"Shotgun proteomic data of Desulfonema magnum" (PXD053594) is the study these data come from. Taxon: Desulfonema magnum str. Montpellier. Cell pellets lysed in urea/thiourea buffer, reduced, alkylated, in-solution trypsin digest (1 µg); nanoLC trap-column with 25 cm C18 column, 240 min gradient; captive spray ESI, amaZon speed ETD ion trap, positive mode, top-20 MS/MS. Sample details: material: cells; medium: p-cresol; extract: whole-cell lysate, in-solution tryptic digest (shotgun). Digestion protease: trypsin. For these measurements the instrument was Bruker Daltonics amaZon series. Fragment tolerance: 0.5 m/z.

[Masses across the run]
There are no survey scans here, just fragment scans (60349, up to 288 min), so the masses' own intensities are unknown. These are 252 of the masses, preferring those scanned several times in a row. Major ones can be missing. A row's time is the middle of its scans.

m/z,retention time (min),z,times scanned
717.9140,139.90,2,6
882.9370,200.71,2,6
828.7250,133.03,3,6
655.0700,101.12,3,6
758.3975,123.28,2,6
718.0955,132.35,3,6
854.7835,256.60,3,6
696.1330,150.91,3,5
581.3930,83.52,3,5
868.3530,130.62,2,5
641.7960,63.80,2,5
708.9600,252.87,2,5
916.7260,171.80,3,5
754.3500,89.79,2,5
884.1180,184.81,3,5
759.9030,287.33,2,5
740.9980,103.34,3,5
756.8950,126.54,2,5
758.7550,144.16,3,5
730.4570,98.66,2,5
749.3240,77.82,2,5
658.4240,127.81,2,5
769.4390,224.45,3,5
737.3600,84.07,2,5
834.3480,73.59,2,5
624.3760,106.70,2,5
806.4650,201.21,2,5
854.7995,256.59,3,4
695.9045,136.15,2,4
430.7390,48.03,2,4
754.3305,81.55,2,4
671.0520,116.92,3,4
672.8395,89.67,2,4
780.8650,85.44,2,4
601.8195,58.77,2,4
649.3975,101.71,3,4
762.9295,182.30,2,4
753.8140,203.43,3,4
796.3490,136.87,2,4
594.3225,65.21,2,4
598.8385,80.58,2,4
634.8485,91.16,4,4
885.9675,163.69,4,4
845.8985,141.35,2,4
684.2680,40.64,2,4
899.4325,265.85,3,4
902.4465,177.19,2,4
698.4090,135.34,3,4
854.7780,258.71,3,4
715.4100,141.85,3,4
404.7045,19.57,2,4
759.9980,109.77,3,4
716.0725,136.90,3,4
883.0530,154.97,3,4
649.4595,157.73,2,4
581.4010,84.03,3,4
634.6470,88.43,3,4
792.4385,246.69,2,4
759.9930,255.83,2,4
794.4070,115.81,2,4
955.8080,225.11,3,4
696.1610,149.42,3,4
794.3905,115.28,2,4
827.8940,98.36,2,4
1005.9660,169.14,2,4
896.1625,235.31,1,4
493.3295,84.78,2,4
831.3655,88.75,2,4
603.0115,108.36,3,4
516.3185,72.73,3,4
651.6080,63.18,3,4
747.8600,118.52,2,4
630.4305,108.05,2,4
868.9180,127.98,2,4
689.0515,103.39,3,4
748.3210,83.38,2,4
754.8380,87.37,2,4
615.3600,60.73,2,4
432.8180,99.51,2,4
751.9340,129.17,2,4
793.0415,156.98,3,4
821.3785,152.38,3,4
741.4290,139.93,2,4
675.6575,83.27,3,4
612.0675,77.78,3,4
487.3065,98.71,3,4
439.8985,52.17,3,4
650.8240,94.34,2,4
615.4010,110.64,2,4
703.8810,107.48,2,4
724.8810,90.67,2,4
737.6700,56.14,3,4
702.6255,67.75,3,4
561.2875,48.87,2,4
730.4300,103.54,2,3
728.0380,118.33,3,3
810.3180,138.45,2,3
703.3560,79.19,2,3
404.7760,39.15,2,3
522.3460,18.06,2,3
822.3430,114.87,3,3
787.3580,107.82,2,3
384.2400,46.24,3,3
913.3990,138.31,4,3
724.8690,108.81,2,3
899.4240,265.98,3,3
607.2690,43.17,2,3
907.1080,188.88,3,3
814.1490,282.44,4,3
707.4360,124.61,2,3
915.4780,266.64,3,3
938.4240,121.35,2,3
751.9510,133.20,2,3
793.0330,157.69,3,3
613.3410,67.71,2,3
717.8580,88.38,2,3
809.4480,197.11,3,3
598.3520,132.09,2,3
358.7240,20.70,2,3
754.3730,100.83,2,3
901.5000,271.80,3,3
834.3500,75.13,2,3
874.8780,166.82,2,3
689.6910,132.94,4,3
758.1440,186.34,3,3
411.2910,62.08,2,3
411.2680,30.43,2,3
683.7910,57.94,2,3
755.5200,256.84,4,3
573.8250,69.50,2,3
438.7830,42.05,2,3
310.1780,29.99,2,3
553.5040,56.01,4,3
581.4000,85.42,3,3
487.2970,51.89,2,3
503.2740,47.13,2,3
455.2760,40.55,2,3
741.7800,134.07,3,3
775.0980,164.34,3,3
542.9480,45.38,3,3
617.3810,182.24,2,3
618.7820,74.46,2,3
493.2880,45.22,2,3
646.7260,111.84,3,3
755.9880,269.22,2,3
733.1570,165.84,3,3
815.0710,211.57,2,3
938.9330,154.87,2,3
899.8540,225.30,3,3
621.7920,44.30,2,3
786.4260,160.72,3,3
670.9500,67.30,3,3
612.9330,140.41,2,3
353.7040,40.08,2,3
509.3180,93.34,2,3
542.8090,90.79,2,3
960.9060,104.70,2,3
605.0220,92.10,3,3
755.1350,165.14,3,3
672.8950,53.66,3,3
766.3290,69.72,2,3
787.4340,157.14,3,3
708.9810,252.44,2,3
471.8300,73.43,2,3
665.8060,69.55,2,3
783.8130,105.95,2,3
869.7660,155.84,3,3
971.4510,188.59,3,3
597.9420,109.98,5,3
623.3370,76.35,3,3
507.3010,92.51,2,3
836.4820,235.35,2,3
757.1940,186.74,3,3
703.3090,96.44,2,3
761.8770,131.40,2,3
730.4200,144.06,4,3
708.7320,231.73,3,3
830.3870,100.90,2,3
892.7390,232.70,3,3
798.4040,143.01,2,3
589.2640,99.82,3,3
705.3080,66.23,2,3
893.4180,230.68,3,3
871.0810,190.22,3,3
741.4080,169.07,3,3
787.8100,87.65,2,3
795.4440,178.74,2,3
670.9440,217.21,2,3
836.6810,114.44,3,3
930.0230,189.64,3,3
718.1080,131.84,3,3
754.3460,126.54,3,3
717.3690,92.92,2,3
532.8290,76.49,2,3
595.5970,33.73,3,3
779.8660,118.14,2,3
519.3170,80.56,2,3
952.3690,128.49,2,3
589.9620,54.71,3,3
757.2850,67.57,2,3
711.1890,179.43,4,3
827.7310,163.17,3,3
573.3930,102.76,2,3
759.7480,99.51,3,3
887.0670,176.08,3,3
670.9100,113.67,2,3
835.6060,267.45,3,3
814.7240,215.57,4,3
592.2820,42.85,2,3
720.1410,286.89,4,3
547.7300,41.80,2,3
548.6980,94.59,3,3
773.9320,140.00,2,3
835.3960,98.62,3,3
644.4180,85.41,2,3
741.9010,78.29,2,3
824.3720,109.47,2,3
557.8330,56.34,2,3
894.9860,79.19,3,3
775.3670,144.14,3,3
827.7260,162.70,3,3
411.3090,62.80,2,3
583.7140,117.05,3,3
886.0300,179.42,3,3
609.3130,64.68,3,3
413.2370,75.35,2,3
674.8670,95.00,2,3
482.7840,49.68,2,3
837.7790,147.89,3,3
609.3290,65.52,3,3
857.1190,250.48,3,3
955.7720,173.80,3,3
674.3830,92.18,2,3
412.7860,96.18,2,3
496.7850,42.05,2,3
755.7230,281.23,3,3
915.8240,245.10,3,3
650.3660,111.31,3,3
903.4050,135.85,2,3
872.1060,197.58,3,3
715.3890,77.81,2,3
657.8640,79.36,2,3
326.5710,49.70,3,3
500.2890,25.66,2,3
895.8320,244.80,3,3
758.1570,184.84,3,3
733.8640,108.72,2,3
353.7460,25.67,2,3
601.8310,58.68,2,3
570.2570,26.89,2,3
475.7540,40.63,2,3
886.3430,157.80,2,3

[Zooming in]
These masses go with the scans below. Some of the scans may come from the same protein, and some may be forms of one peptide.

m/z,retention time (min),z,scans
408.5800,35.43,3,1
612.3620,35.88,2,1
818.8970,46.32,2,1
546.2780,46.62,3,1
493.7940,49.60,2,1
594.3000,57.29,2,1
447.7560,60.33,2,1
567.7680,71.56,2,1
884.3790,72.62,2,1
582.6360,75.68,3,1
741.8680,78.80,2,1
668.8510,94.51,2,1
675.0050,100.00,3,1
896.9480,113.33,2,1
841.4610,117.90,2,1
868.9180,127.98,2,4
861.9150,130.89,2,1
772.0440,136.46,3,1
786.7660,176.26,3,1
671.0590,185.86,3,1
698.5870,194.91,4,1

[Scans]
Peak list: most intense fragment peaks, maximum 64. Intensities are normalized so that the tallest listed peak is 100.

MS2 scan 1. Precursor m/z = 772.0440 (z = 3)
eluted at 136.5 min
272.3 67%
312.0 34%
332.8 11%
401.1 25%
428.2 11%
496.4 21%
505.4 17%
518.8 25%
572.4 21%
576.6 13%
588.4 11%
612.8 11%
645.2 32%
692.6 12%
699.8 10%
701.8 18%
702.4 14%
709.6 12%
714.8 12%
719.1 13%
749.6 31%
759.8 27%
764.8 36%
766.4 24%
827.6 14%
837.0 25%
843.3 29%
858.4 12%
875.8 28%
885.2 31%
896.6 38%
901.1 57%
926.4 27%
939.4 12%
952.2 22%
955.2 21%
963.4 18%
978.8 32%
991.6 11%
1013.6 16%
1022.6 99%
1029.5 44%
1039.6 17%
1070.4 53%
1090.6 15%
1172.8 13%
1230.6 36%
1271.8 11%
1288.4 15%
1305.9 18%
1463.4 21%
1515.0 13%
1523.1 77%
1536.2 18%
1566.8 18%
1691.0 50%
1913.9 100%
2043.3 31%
Peptide: IVTTETTNMVSGAIFGQYEPR (prob. 90%)
Annotated peaks: y2 272.3, y5 692.6, y6 749.6, y7 896.6, y8++ 505.4, y11++ 612.8, b9 991.6, b10 1090.6, b13 1305.9, b18 1913.9, b19 2043.3, b20++ 1070.4, y13-H2O++ 719.1, b9++ or y8-H2O++ 496.4, parent-H2O+++ 766.4

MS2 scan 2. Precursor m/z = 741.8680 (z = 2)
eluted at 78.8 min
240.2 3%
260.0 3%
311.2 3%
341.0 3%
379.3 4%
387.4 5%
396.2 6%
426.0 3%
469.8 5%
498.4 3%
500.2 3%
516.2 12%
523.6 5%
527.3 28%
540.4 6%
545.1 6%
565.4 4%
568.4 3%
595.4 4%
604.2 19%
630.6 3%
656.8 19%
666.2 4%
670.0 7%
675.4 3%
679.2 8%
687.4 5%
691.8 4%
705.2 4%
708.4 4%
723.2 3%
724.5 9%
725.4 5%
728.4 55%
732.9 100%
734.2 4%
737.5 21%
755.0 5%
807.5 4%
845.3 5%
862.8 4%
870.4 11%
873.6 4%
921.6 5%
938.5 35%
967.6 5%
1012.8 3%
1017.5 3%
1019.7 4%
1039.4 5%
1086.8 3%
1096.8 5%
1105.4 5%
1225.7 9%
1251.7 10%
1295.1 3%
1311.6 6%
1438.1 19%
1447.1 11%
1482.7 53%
Peptide: GLSEGTPIPDHFGR (prob. 99%)
Annotated peaks: y3 379.3, y4 516.2, y6 728.4, y8 938.5, y8++ 469.8, y10 1096.8, y11 1225.7, y12++ 656.8, b4 387.4, b10 967.6, b12 1251.7, y4-H2O 498.4, y8-NH3 921.6, b3-H2O 240.2, b6-H2O 527.3, b8-H2O 737.5, parent-H2O++ 732.9

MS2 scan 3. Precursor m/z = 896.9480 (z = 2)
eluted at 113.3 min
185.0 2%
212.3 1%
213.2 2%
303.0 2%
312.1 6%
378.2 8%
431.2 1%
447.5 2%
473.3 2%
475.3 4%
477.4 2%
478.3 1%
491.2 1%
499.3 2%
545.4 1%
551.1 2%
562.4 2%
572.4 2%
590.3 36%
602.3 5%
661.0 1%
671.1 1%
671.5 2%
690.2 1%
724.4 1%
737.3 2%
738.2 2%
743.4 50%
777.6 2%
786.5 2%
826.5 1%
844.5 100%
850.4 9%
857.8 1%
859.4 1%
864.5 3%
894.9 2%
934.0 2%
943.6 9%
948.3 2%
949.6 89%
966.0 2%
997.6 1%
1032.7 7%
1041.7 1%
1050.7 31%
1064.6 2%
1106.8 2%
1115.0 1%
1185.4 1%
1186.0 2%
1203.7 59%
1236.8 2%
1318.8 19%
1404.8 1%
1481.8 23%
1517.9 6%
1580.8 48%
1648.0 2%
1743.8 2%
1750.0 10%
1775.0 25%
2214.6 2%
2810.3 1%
Peptide: VIVYDPYVTPEQIEK (prob. 99%)
Annotated peaks: y6 743.4, y7 844.5, y8 943.6, y9 1106.8, y10 1203.7, y10++ 602.3, y11 1318.8, y12 1481.8, y13 1580.8, b2 213.2, b3 312.1, b4 475.3, b5 590.3, b7 850.4, b8 949.6, b9 1050.7, b12 1404.8, b13 1517.9, y7-H2O 826.5, b5-H2O 572.4, b9-H2O 1032.7

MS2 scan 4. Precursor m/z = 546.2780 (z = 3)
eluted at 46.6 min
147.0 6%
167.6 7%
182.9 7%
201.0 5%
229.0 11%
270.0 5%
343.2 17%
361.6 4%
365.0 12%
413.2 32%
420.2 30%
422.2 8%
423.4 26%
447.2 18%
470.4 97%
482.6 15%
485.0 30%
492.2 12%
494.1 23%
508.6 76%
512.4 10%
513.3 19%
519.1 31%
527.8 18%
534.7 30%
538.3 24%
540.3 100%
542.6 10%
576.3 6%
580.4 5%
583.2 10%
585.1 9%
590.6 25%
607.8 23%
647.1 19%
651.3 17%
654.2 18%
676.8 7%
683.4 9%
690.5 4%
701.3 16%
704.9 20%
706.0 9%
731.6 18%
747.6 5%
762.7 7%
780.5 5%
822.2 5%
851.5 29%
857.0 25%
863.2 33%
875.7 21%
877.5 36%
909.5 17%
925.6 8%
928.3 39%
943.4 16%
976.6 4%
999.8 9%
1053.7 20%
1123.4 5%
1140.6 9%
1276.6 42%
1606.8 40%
Peptide: LDDQKKEEIDFTR (prob. 99%)
Annotated peaks: y3 423.4, y4 538.3, y4++ 270.0, y5 651.3, y6 780.5, y7 909.5, y8++ 519.1, y11++ 704.9, y11+++ 470.4, y12++ 762.7, y12+++ 508.6, b2 229.0, b6++ 365.0, b8++ 494.1, b10++ 607.8, b7-H2O++ 420.2, b8-H2O++ 485.0, a2 201.0, y9++ or b5-NH3 583.2, parent-H2O+++ 540.3

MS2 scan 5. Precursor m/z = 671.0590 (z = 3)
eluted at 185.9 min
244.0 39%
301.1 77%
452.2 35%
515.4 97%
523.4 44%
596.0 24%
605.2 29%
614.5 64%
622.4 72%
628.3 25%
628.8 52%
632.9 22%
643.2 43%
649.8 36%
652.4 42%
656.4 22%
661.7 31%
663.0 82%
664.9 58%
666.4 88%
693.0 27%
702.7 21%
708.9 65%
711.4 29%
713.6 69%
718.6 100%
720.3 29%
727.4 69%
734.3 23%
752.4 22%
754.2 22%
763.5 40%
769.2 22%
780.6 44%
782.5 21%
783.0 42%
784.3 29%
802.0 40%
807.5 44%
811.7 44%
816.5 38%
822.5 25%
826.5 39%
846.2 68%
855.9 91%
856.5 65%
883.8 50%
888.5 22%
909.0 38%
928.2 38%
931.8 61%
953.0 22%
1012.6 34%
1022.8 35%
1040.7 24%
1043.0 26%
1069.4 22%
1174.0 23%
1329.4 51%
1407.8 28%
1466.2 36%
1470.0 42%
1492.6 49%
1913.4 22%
Peptide: AMLNGVKTLAEAVVVTLGPK (prob. 85%)
Annotated peaks: y5 515.4, y6 614.5, y7 713.6, y9 883.8, y10 1012.6, y15++ 763.5, b17++ 855.9, y15-H2O++ 754.2, y16-H2O++ 782.5, y13++ or b13++ 649.8

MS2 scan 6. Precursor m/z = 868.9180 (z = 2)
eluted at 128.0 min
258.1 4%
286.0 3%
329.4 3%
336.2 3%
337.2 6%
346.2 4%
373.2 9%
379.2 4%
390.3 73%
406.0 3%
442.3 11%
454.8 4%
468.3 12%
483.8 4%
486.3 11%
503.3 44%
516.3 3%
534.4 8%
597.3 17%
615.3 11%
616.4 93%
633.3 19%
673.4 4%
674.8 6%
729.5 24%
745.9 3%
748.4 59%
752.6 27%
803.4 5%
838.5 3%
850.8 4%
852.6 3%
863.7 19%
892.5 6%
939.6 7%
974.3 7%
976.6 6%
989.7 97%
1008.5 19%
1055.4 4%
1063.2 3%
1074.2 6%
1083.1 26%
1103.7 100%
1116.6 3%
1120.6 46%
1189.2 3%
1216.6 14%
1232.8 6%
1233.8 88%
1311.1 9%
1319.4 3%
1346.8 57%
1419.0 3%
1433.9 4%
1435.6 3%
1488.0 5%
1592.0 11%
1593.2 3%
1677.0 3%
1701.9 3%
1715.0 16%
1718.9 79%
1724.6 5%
Peptide: MTASLEDPYILINEK (prob. 99%)
Annotated peaks: y3 390.3, y4 503.3, y5 616.4, y6 729.5, y7 892.5, y8 989.7, y10 1233.8, y11 1346.8, y12 1433.9, y14++ 803.4, b6 633.3, b7 748.4, b9 1008.5, b6-H2O 615.3, b4-H2O or y3-NH3 373.2, b5-H2O or y4-NH3 486.3, b11-H2O or y10-NH3 1216.6

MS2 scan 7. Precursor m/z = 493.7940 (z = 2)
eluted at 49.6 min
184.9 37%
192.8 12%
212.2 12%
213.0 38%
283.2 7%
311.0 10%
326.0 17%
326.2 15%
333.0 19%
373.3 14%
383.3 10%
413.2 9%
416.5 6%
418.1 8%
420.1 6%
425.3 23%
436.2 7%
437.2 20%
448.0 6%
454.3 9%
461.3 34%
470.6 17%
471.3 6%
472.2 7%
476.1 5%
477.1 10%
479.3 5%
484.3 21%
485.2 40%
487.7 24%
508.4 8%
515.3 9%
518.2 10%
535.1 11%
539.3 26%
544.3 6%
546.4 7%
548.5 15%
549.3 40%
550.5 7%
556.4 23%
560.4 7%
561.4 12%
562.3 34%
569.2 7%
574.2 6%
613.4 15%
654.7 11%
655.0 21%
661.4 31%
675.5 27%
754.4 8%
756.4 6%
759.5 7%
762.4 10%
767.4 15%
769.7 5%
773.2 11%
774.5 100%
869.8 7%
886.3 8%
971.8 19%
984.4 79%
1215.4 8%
Peptide: VIIVTGAGEK (prob. 99%)
Annotated peaks: y3 333.0, y5 461.3, y6 562.3, y7 661.4, y8 774.5, b2 213.0, b3 326.2, b4 425.3, y6-H2O 544.3, y8-H2O 756.4, b5-H2O 508.4, a2 184.9

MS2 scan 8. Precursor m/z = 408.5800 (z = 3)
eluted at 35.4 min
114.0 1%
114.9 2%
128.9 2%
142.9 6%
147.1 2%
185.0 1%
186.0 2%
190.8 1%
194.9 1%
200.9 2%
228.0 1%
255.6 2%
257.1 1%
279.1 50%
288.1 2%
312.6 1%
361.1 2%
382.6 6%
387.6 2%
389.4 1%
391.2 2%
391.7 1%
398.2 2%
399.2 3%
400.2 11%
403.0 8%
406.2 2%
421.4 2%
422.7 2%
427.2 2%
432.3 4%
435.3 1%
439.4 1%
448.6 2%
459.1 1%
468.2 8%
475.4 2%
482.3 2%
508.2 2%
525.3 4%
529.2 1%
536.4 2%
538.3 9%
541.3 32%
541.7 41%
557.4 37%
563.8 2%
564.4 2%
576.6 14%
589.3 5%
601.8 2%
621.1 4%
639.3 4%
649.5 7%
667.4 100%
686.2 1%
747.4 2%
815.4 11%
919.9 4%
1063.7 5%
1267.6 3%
Peptide: AAGKPLEPVVDK (prob. 99%)
Annotated peaks: y3 361.1, y5 557.4, y5++ 279.1, y7++ 400.2, y10++ 541.7, y11++ 576.6, b2 142.9, b6 538.3, b7 667.4, b8++ 382.6, b9++ 432.3, b10++ 482.3, y7-H2O++ 391.2, b7-H2O 649.5, a2 114.9

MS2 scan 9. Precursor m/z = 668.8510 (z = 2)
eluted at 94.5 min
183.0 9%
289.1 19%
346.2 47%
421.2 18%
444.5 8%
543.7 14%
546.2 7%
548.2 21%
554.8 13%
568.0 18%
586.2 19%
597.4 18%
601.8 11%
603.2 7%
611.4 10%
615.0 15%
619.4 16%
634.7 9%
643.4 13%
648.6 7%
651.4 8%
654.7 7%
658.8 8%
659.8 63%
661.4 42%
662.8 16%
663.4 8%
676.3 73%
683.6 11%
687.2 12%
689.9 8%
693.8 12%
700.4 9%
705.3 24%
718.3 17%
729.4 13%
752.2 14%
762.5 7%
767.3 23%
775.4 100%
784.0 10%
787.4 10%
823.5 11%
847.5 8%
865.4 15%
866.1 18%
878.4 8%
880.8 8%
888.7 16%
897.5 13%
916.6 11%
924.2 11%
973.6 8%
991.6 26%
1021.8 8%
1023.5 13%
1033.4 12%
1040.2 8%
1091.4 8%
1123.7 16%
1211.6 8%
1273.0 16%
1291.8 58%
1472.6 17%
Peptide: IDGYLVGC[+57.0215]IGNR (prob. 99%)
Annotated peaks: y2 289.1, y3 346.2, y5 619.4, y6 676.3, y7 775.4, y8 888.7, y10++ 554.8, b6 661.4, b7 718.3, b8 878.4, b9 991.6, y10-NH3 1091.4, y11-H2O++ 603.2, b6-H2O 643.4, b7-H2O 700.4, b9-H2O 973.6, a4 421.2, parent-H2O++ 659.8

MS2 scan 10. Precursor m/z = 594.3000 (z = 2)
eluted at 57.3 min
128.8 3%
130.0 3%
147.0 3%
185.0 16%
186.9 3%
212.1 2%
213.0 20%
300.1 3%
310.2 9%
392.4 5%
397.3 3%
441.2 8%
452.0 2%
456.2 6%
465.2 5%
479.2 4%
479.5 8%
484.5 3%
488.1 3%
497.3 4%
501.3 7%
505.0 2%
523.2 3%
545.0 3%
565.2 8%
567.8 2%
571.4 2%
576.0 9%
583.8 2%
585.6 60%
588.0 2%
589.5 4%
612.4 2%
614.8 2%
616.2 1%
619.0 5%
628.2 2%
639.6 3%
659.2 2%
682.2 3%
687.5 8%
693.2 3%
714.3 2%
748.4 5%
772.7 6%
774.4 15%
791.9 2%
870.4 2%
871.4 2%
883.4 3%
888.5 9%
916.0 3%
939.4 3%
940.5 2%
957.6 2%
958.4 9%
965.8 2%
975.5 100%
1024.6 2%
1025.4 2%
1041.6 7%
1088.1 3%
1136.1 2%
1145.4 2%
Peptide: VISNSTEFYK (prob. 99%)
Annotated peaks: y2 310.2, y5 687.5, y6 774.4, y7 888.5, y8 975.5, y9++ 545.0, b3 300.1, b5 501.3, b9 1041.6, y7-H2O 870.4, y8-H2O 957.6, y8-NH3 958.4, y8-H2O++ 479.5, b4-NH3 397.3, parent-H2O++ 585.6

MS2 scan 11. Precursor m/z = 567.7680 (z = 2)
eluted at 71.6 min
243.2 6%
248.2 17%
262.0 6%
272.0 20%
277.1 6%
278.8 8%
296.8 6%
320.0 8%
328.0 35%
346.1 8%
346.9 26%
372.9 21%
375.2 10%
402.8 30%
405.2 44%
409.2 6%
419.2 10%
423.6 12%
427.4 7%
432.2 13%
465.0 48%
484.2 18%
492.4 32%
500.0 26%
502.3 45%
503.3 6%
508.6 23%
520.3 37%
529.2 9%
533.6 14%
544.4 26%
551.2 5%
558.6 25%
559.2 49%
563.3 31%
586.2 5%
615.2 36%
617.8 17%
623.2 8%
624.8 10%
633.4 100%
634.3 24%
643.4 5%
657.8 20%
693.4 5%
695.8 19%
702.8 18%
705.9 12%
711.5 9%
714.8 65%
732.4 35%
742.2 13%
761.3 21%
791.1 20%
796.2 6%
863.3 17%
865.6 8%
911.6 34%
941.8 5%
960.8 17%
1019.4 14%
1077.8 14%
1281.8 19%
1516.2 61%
Peptide: DGVMVINC[+57.0215]AR (prob. 99%)
Annotated peaks: y4 520.3, y5 633.4, y6 732.4, y7 863.3, y7++ 432.2, y9 1019.4, b3 272.0, b6 615.2, b5-H2O 484.2, b7-H2O 711.5, a4 375.2, b5 or y4-H2O 502.3, parent-H2O++ 559.2, y5 M+1 634.3

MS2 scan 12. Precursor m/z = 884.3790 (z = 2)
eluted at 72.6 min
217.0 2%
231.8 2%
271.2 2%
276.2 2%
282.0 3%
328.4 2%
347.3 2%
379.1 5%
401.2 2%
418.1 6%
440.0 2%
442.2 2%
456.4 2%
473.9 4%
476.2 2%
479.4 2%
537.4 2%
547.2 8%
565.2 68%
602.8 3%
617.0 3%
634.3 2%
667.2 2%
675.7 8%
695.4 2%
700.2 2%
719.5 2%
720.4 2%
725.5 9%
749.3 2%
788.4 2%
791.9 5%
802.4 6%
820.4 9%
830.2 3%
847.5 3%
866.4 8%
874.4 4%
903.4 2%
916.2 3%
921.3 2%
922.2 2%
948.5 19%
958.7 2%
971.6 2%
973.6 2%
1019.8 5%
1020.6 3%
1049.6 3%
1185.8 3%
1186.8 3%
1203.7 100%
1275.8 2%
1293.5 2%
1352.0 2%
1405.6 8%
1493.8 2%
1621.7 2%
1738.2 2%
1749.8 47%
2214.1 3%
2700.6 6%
Peptide: ADC[+57.0215]AFPSATQNEISEK (prob. 99%)
Annotated peaks: y2 276.2, y4 476.2, y6 719.5, y7 847.5, y8 948.5, y9 1019.8, y11 1203.7, y12++ 675.7, b4 418.1, b5 565.2, b7 749.3, b8 820.4, b9 921.3, b10 1049.6, b13 1405.6, b15 1621.7, y11-H2O 1185.8, b5-H2O 547.2, b8-H2O 802.4, b9-H2O 903.4, a6 634.3, y9 M+1 1020.6

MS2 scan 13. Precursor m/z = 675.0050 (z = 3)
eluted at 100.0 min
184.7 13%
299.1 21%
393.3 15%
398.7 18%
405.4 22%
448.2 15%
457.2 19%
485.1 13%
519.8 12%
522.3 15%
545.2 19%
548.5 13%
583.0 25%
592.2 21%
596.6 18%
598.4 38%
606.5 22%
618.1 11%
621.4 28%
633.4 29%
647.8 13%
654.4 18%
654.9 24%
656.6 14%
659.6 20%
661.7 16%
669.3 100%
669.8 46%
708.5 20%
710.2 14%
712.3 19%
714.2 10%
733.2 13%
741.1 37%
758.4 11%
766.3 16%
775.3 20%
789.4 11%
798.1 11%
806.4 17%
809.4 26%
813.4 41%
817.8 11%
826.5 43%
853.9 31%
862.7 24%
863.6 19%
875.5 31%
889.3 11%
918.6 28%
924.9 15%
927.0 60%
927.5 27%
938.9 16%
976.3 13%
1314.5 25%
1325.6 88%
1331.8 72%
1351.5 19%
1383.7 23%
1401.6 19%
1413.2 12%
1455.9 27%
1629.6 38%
Peptide: NAIVSGGSQ[+0.9840]GIGTATSVEFAR (prob. 55%); alternatively NAIVSGGSQGIGTATSVEFAR with an M+1 precursor (prob. 20%); alternatively N[+0.9840]AIVSGGSQGIGTATSVEFAR (prob. 15%)
Annotated peaks under the best match: y3 393.3, y4 522.3, y5 621.4, y6 708.5, y7 809.4, y7++ 405.4, y10++ 519.8, y13++ 669.8, y15++ 741.1, y17++ 813.4, b3 299.1, b5 485.1, b19++ 889.3, b20++ 924.9, a5 457.2

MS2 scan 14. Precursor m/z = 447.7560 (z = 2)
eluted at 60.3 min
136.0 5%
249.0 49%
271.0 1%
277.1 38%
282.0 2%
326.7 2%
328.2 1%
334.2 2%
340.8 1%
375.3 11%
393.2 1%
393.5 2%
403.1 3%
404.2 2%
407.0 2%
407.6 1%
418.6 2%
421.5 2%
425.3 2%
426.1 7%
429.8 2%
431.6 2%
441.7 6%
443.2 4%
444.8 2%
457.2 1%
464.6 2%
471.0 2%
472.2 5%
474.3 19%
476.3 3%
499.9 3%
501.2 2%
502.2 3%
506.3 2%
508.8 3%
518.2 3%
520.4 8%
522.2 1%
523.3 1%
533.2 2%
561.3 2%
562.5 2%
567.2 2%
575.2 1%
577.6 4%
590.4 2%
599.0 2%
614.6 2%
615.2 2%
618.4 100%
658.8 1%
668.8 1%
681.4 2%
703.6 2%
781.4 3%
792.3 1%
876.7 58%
Peptide: LYGSVSLR (prob. 98%)
Annotated peaks: y3 375.3, y4 474.3, y6 618.4, y7 781.4, b2 277.1, b5 520.4, b5-H2O 502.2, a2 249.0, imm. Y 136.0

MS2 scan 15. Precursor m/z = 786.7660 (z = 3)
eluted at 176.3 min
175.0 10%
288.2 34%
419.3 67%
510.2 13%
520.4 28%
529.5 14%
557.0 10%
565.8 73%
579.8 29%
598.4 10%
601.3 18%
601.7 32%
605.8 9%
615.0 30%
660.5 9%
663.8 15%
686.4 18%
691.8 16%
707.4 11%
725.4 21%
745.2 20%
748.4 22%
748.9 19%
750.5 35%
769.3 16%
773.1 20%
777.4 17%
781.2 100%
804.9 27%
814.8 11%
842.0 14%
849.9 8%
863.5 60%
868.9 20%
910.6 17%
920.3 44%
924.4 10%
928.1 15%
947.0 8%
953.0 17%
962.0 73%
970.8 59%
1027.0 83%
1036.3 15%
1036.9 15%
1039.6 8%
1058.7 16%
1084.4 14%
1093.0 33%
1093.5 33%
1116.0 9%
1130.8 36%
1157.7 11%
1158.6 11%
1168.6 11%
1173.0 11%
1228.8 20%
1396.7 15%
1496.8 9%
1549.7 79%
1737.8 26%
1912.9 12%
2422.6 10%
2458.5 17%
Peptide: ELGGFGVNVNAVAPGLIETTMLR (prob. 99%)
Annotated peaks: y1 175.0, y2 288.2, y3 419.3, y4 520.4, y6 750.5, y7 863.5, y10 1130.8, y10++ 565.8, y11++ 601.7, y13++ 686.4, y16++ 849.9, y18++ 928.1, y21++ 1058.7, b7 660.5, b12 1157.7, b12++ 579.8, b13 1228.8, b13++ 615.0, b14++ 663.8, b15++ 691.8, b16++ 748.4, b17++ 804.9, b19++ 920.3, b20++ 970.8, b21++ 1036.3, b22++ 1093.0, b13-H2O++ 605.8, b21-H2O++ 1027.0

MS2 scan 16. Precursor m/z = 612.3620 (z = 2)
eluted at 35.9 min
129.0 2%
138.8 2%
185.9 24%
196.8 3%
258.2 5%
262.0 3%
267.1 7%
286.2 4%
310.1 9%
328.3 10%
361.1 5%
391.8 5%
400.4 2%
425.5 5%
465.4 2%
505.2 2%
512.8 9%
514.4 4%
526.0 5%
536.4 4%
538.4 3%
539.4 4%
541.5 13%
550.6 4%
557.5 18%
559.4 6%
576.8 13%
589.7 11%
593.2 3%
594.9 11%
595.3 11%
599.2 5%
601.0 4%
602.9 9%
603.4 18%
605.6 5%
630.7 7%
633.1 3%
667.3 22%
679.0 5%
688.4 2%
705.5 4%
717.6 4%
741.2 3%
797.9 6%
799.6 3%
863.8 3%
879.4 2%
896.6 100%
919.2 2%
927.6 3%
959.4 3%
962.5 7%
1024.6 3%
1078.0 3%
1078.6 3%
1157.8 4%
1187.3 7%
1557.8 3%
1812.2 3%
Same neutral mass as scan 8, in a different charge state and at about the same time. The peaks in common include that scan's b6, b7, y3, y5, y7++, y10++ and y11++.
Peptide: AAGKPLEPVVDK (prob. 99%)
Annotated peaks: y3 361.1, y5 557.5, y7 799.6, y7++ 400.4, y8 896.6, y9 1024.6, y9++ 512.8, y10++ 541.5, y11++ 576.8, b4 328.3, b5 425.5, b6 538.4, b7 667.3, b10 962.5, y8-NH3 879.4, b4-H2O 310.1, parent-H2O++ 603.4

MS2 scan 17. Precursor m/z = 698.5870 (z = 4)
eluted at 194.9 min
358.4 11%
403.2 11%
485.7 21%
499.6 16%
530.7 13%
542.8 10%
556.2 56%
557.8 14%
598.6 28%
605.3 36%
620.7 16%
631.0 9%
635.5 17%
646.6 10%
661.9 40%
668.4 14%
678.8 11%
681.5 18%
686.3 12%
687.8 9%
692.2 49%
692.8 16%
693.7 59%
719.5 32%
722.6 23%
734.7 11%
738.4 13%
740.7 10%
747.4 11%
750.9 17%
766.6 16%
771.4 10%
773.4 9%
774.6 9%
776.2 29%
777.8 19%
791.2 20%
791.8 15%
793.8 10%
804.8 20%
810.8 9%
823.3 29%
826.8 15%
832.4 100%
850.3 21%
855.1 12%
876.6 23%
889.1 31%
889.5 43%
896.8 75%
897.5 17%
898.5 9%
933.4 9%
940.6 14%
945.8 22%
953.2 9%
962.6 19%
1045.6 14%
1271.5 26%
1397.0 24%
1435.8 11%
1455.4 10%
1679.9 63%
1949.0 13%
Peptide: LHTLMEC[+57.0215]LLEDILFDAPDMKEEK with an M+1 precursor (prob. 90%)
Annotated peaks: y7 876.6, y10++ 605.3, y11++ 661.9, y12 1435.8, y14 1679.9, y15++ 896.8, y15+++ 598.6, b8++ 499.6, b9++ 556.2, b10++ 620.7, b11++ 678.8, b12++ 734.7, b13++ 791.8, y13++ or y19+++ 776.2, parent-H2O++++ 693.7

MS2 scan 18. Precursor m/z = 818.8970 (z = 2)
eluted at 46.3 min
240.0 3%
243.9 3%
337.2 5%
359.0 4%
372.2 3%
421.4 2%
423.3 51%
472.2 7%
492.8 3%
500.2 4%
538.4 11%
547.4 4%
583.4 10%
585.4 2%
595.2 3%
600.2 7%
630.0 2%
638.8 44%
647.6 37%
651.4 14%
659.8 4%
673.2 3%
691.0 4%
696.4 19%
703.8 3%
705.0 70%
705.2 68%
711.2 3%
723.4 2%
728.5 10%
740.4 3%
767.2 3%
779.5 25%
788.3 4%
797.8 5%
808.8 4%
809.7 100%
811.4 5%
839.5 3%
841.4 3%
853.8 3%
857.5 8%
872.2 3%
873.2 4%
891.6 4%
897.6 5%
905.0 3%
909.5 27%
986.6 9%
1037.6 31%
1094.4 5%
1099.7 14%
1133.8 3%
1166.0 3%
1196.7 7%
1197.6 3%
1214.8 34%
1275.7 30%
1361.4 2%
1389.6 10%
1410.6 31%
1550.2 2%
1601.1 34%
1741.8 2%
The same neutral mass as scan 4, in a different charge state and at about the same time. The peaks in common include that scan's y3, y4, y5, y7 and y11++.
Peptide: LDDQKKEEIDFTR (prob. 99%)
Annotated peaks: y3 423.3, y4 538.4, y5 651.4, y7 909.5, y8 1037.6, y10++ 647.6, y11++ 705.0, b4 472.2, b6 728.5, b7 857.5, b8 986.6, b9 1099.7, b10 1214.8, y10-H2O 1275.7, b7-H2O 839.5, b10-H2O 1196.7, b5-NH3 or y9++ 583.4, parent-H2O++ 809.7

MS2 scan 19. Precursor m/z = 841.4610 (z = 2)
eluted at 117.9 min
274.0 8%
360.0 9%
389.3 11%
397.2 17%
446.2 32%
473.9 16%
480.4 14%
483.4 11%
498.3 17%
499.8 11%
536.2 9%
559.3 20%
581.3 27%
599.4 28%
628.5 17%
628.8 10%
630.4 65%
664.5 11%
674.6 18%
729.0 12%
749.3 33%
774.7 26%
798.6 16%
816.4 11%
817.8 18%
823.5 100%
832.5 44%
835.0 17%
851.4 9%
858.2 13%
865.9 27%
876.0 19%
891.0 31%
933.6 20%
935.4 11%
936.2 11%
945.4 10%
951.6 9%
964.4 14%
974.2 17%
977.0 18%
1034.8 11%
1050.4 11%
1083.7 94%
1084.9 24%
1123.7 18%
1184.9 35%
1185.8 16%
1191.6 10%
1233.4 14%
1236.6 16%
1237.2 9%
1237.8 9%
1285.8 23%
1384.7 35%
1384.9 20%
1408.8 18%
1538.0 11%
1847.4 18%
Peptide: AIIVTTPQEVALGDVR (prob. 99%)
Annotated peaks: y2 274.0, y3 389.3, y4 446.2, y5 559.3, y6 630.4, y10 1083.7, y11 1184.9, y12 1285.8, y13 1384.7, y14++ 749.3, b4 397.2, b5 498.3, b6 599.4, b11 1123.7, b12 1236.6, b14 1408.8, b5-H2O 480.4, b6-H2O 581.3, b9-H2O 935.4, b10-H2O 1034.8, parent-H2O++ 832.5, y11 M+1 1185.8

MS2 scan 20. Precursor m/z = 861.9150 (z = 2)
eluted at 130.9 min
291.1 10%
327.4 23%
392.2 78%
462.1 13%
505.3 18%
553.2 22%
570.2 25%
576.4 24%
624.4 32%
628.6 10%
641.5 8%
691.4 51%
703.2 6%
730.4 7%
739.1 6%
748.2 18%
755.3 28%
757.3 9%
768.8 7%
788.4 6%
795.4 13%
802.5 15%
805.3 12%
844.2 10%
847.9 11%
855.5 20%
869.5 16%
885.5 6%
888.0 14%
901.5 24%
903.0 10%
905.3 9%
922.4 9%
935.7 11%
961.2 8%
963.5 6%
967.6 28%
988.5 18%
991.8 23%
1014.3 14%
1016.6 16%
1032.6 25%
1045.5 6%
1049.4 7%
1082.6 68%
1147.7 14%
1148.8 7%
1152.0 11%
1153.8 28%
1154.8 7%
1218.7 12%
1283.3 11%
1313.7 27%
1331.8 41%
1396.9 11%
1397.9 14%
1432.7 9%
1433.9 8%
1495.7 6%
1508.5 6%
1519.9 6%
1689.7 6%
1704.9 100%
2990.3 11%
Peptide: GGIVNEADLYDAITSGK (prob. 99%)
Annotated peaks: y3 291.1, y4 392.2, y5 505.3, y6 576.4, y7 691.4, y9 967.6, y10 1082.6, y11 1153.8, y13 1396.9, y14 1495.7, y14++ 748.2, y15++ 805.3, b4 327.4, b6 570.2, b7 641.5, b9 869.5, b10 1032.6, b11 1147.7, b12 1218.7, b13 1331.8, b14 1432.7, b15 1519.9, b6-NH3 553.2, b7-NH3 624.4, b13-H2O 1313.7, b11 M+1 1148.8, y11 M+1 1154.8

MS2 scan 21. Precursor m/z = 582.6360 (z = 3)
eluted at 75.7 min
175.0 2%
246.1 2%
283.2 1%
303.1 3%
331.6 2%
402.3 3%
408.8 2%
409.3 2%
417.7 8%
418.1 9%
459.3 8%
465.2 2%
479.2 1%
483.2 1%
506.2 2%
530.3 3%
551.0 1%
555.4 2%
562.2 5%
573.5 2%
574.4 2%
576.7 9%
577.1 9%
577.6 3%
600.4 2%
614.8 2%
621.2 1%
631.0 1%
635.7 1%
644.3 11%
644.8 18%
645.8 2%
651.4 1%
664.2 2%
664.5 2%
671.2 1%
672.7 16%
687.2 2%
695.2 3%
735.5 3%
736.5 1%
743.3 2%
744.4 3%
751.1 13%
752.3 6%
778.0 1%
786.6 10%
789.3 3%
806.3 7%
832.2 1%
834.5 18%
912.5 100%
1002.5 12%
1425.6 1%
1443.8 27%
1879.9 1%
Peptide: HIGPNTDVPAGDIGVGAR (prob. 99%)
Annotated peaks: y2 246.1, y3 303.1, y4 402.3, y5 459.3, y8 744.4, y10 912.5, y13++ 614.8, b7 735.5, b8 834.5, b8++ 418.1, b10 1002.5, b11++ 530.3, b13++ 644.8, b14++ 672.7, b15 1443.8, b16++ 751.1, b17++ 786.6, parent-H2O+++ 576.7, b7 M+1 736.5

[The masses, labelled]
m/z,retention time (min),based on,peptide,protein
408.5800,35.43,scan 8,AAGKPLEPVVDK,gcdA
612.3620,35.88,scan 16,AAGKPLEPVVDK,gcdA
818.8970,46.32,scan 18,LDDQKKEEIDFTR,atpC
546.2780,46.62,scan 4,LDDQKKEEIDFTR,atpC
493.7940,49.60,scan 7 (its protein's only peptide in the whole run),VIIVTGAGEK,Enoyl-CoA hydratase/isomerase family protein (A0A975GNE1) (rests on one peptide)
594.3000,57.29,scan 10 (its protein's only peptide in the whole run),VISNSTEFYK,Phasin domain-containing protein (A0A975BPJ9) (rests on one peptide)
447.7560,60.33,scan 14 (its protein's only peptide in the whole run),LYGSVSLR,rplI (rests on one peptide)
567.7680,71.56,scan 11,DGVMVINC[+57.0215]AR,serA2
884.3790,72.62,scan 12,ADC[+57.0215]AFPSATQNEISEK,gdhA
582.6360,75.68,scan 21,HIGPNTDVPAGDIGVGAR,gdhA
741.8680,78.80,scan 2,GLSEGTPIPDHFGR,sat
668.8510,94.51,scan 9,IDGYLVGC[+57.0215]IGNR,gcdA
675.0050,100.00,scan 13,NAIVSGGSQ[+0.9840]GIGTATSVEFAR (uncertain),Beta-ketoacyl-ACP reductase (A0A975BQT5)
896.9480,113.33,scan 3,VIVYDPYVTPEQIEK,serA2
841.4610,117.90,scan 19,AIIVTTPQEVALGDVR,Iron-sulfur cluster carrier protein (A0A975BPR7)
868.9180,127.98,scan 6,MTASLEDPYILINEK,groL
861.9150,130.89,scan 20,GGIVNEADLYDAITSGK,serA2
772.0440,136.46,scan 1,IVTTETTNMVSGAIFGQYEPR,serA2
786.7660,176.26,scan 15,ELGGFGVNVNAVAPGLIETTMLR,Beta-ketoacyl-ACP reductase (A0A975BQT5)
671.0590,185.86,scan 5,AMLNGVKTLAEAVVVTLGPK,groL
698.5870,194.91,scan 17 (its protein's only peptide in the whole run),LHTLMEC[+57.0215]LLEDILFDAPDMKEEK with an M+1 precursor,hslU (rests on one peptide)

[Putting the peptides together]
- Scans 1, 3, 11 and 20: 4 peptides of D-3-phosphoglycerate dehydrogenase (serA2, A0A975GS90). These scans cover residues 166-180, 222-248 and 417-437 of its 526 residues.
- Scans 5 and 6: 2 peptides of Chaperonin GroEL (groL, A0A975BVW0). These scans cover residues 14-33 and 210-224 of its 548 residues.
- Scans 8, 9 and 16: 2 peptides of Glutaconyl-CoA decarboxylase, subunit alpha (gcdA, A0A975BV09). These scans cover residues 352-363 and 502-513 of its 577 residues.
- Scans 12 and 21: 2 peptides of Glutamate dehydrogenase (gdhA, A0A975BRN9). These scans cover residues 151-168 and 316-331 of its 449 residues.
- Scans 13 and 15: 2 peptides of Beta-ketoacyl-ACP reductase (dnm_055550, A0A975BQT5). These scans cover residues 7-27 and 172-194 of its 249 residues.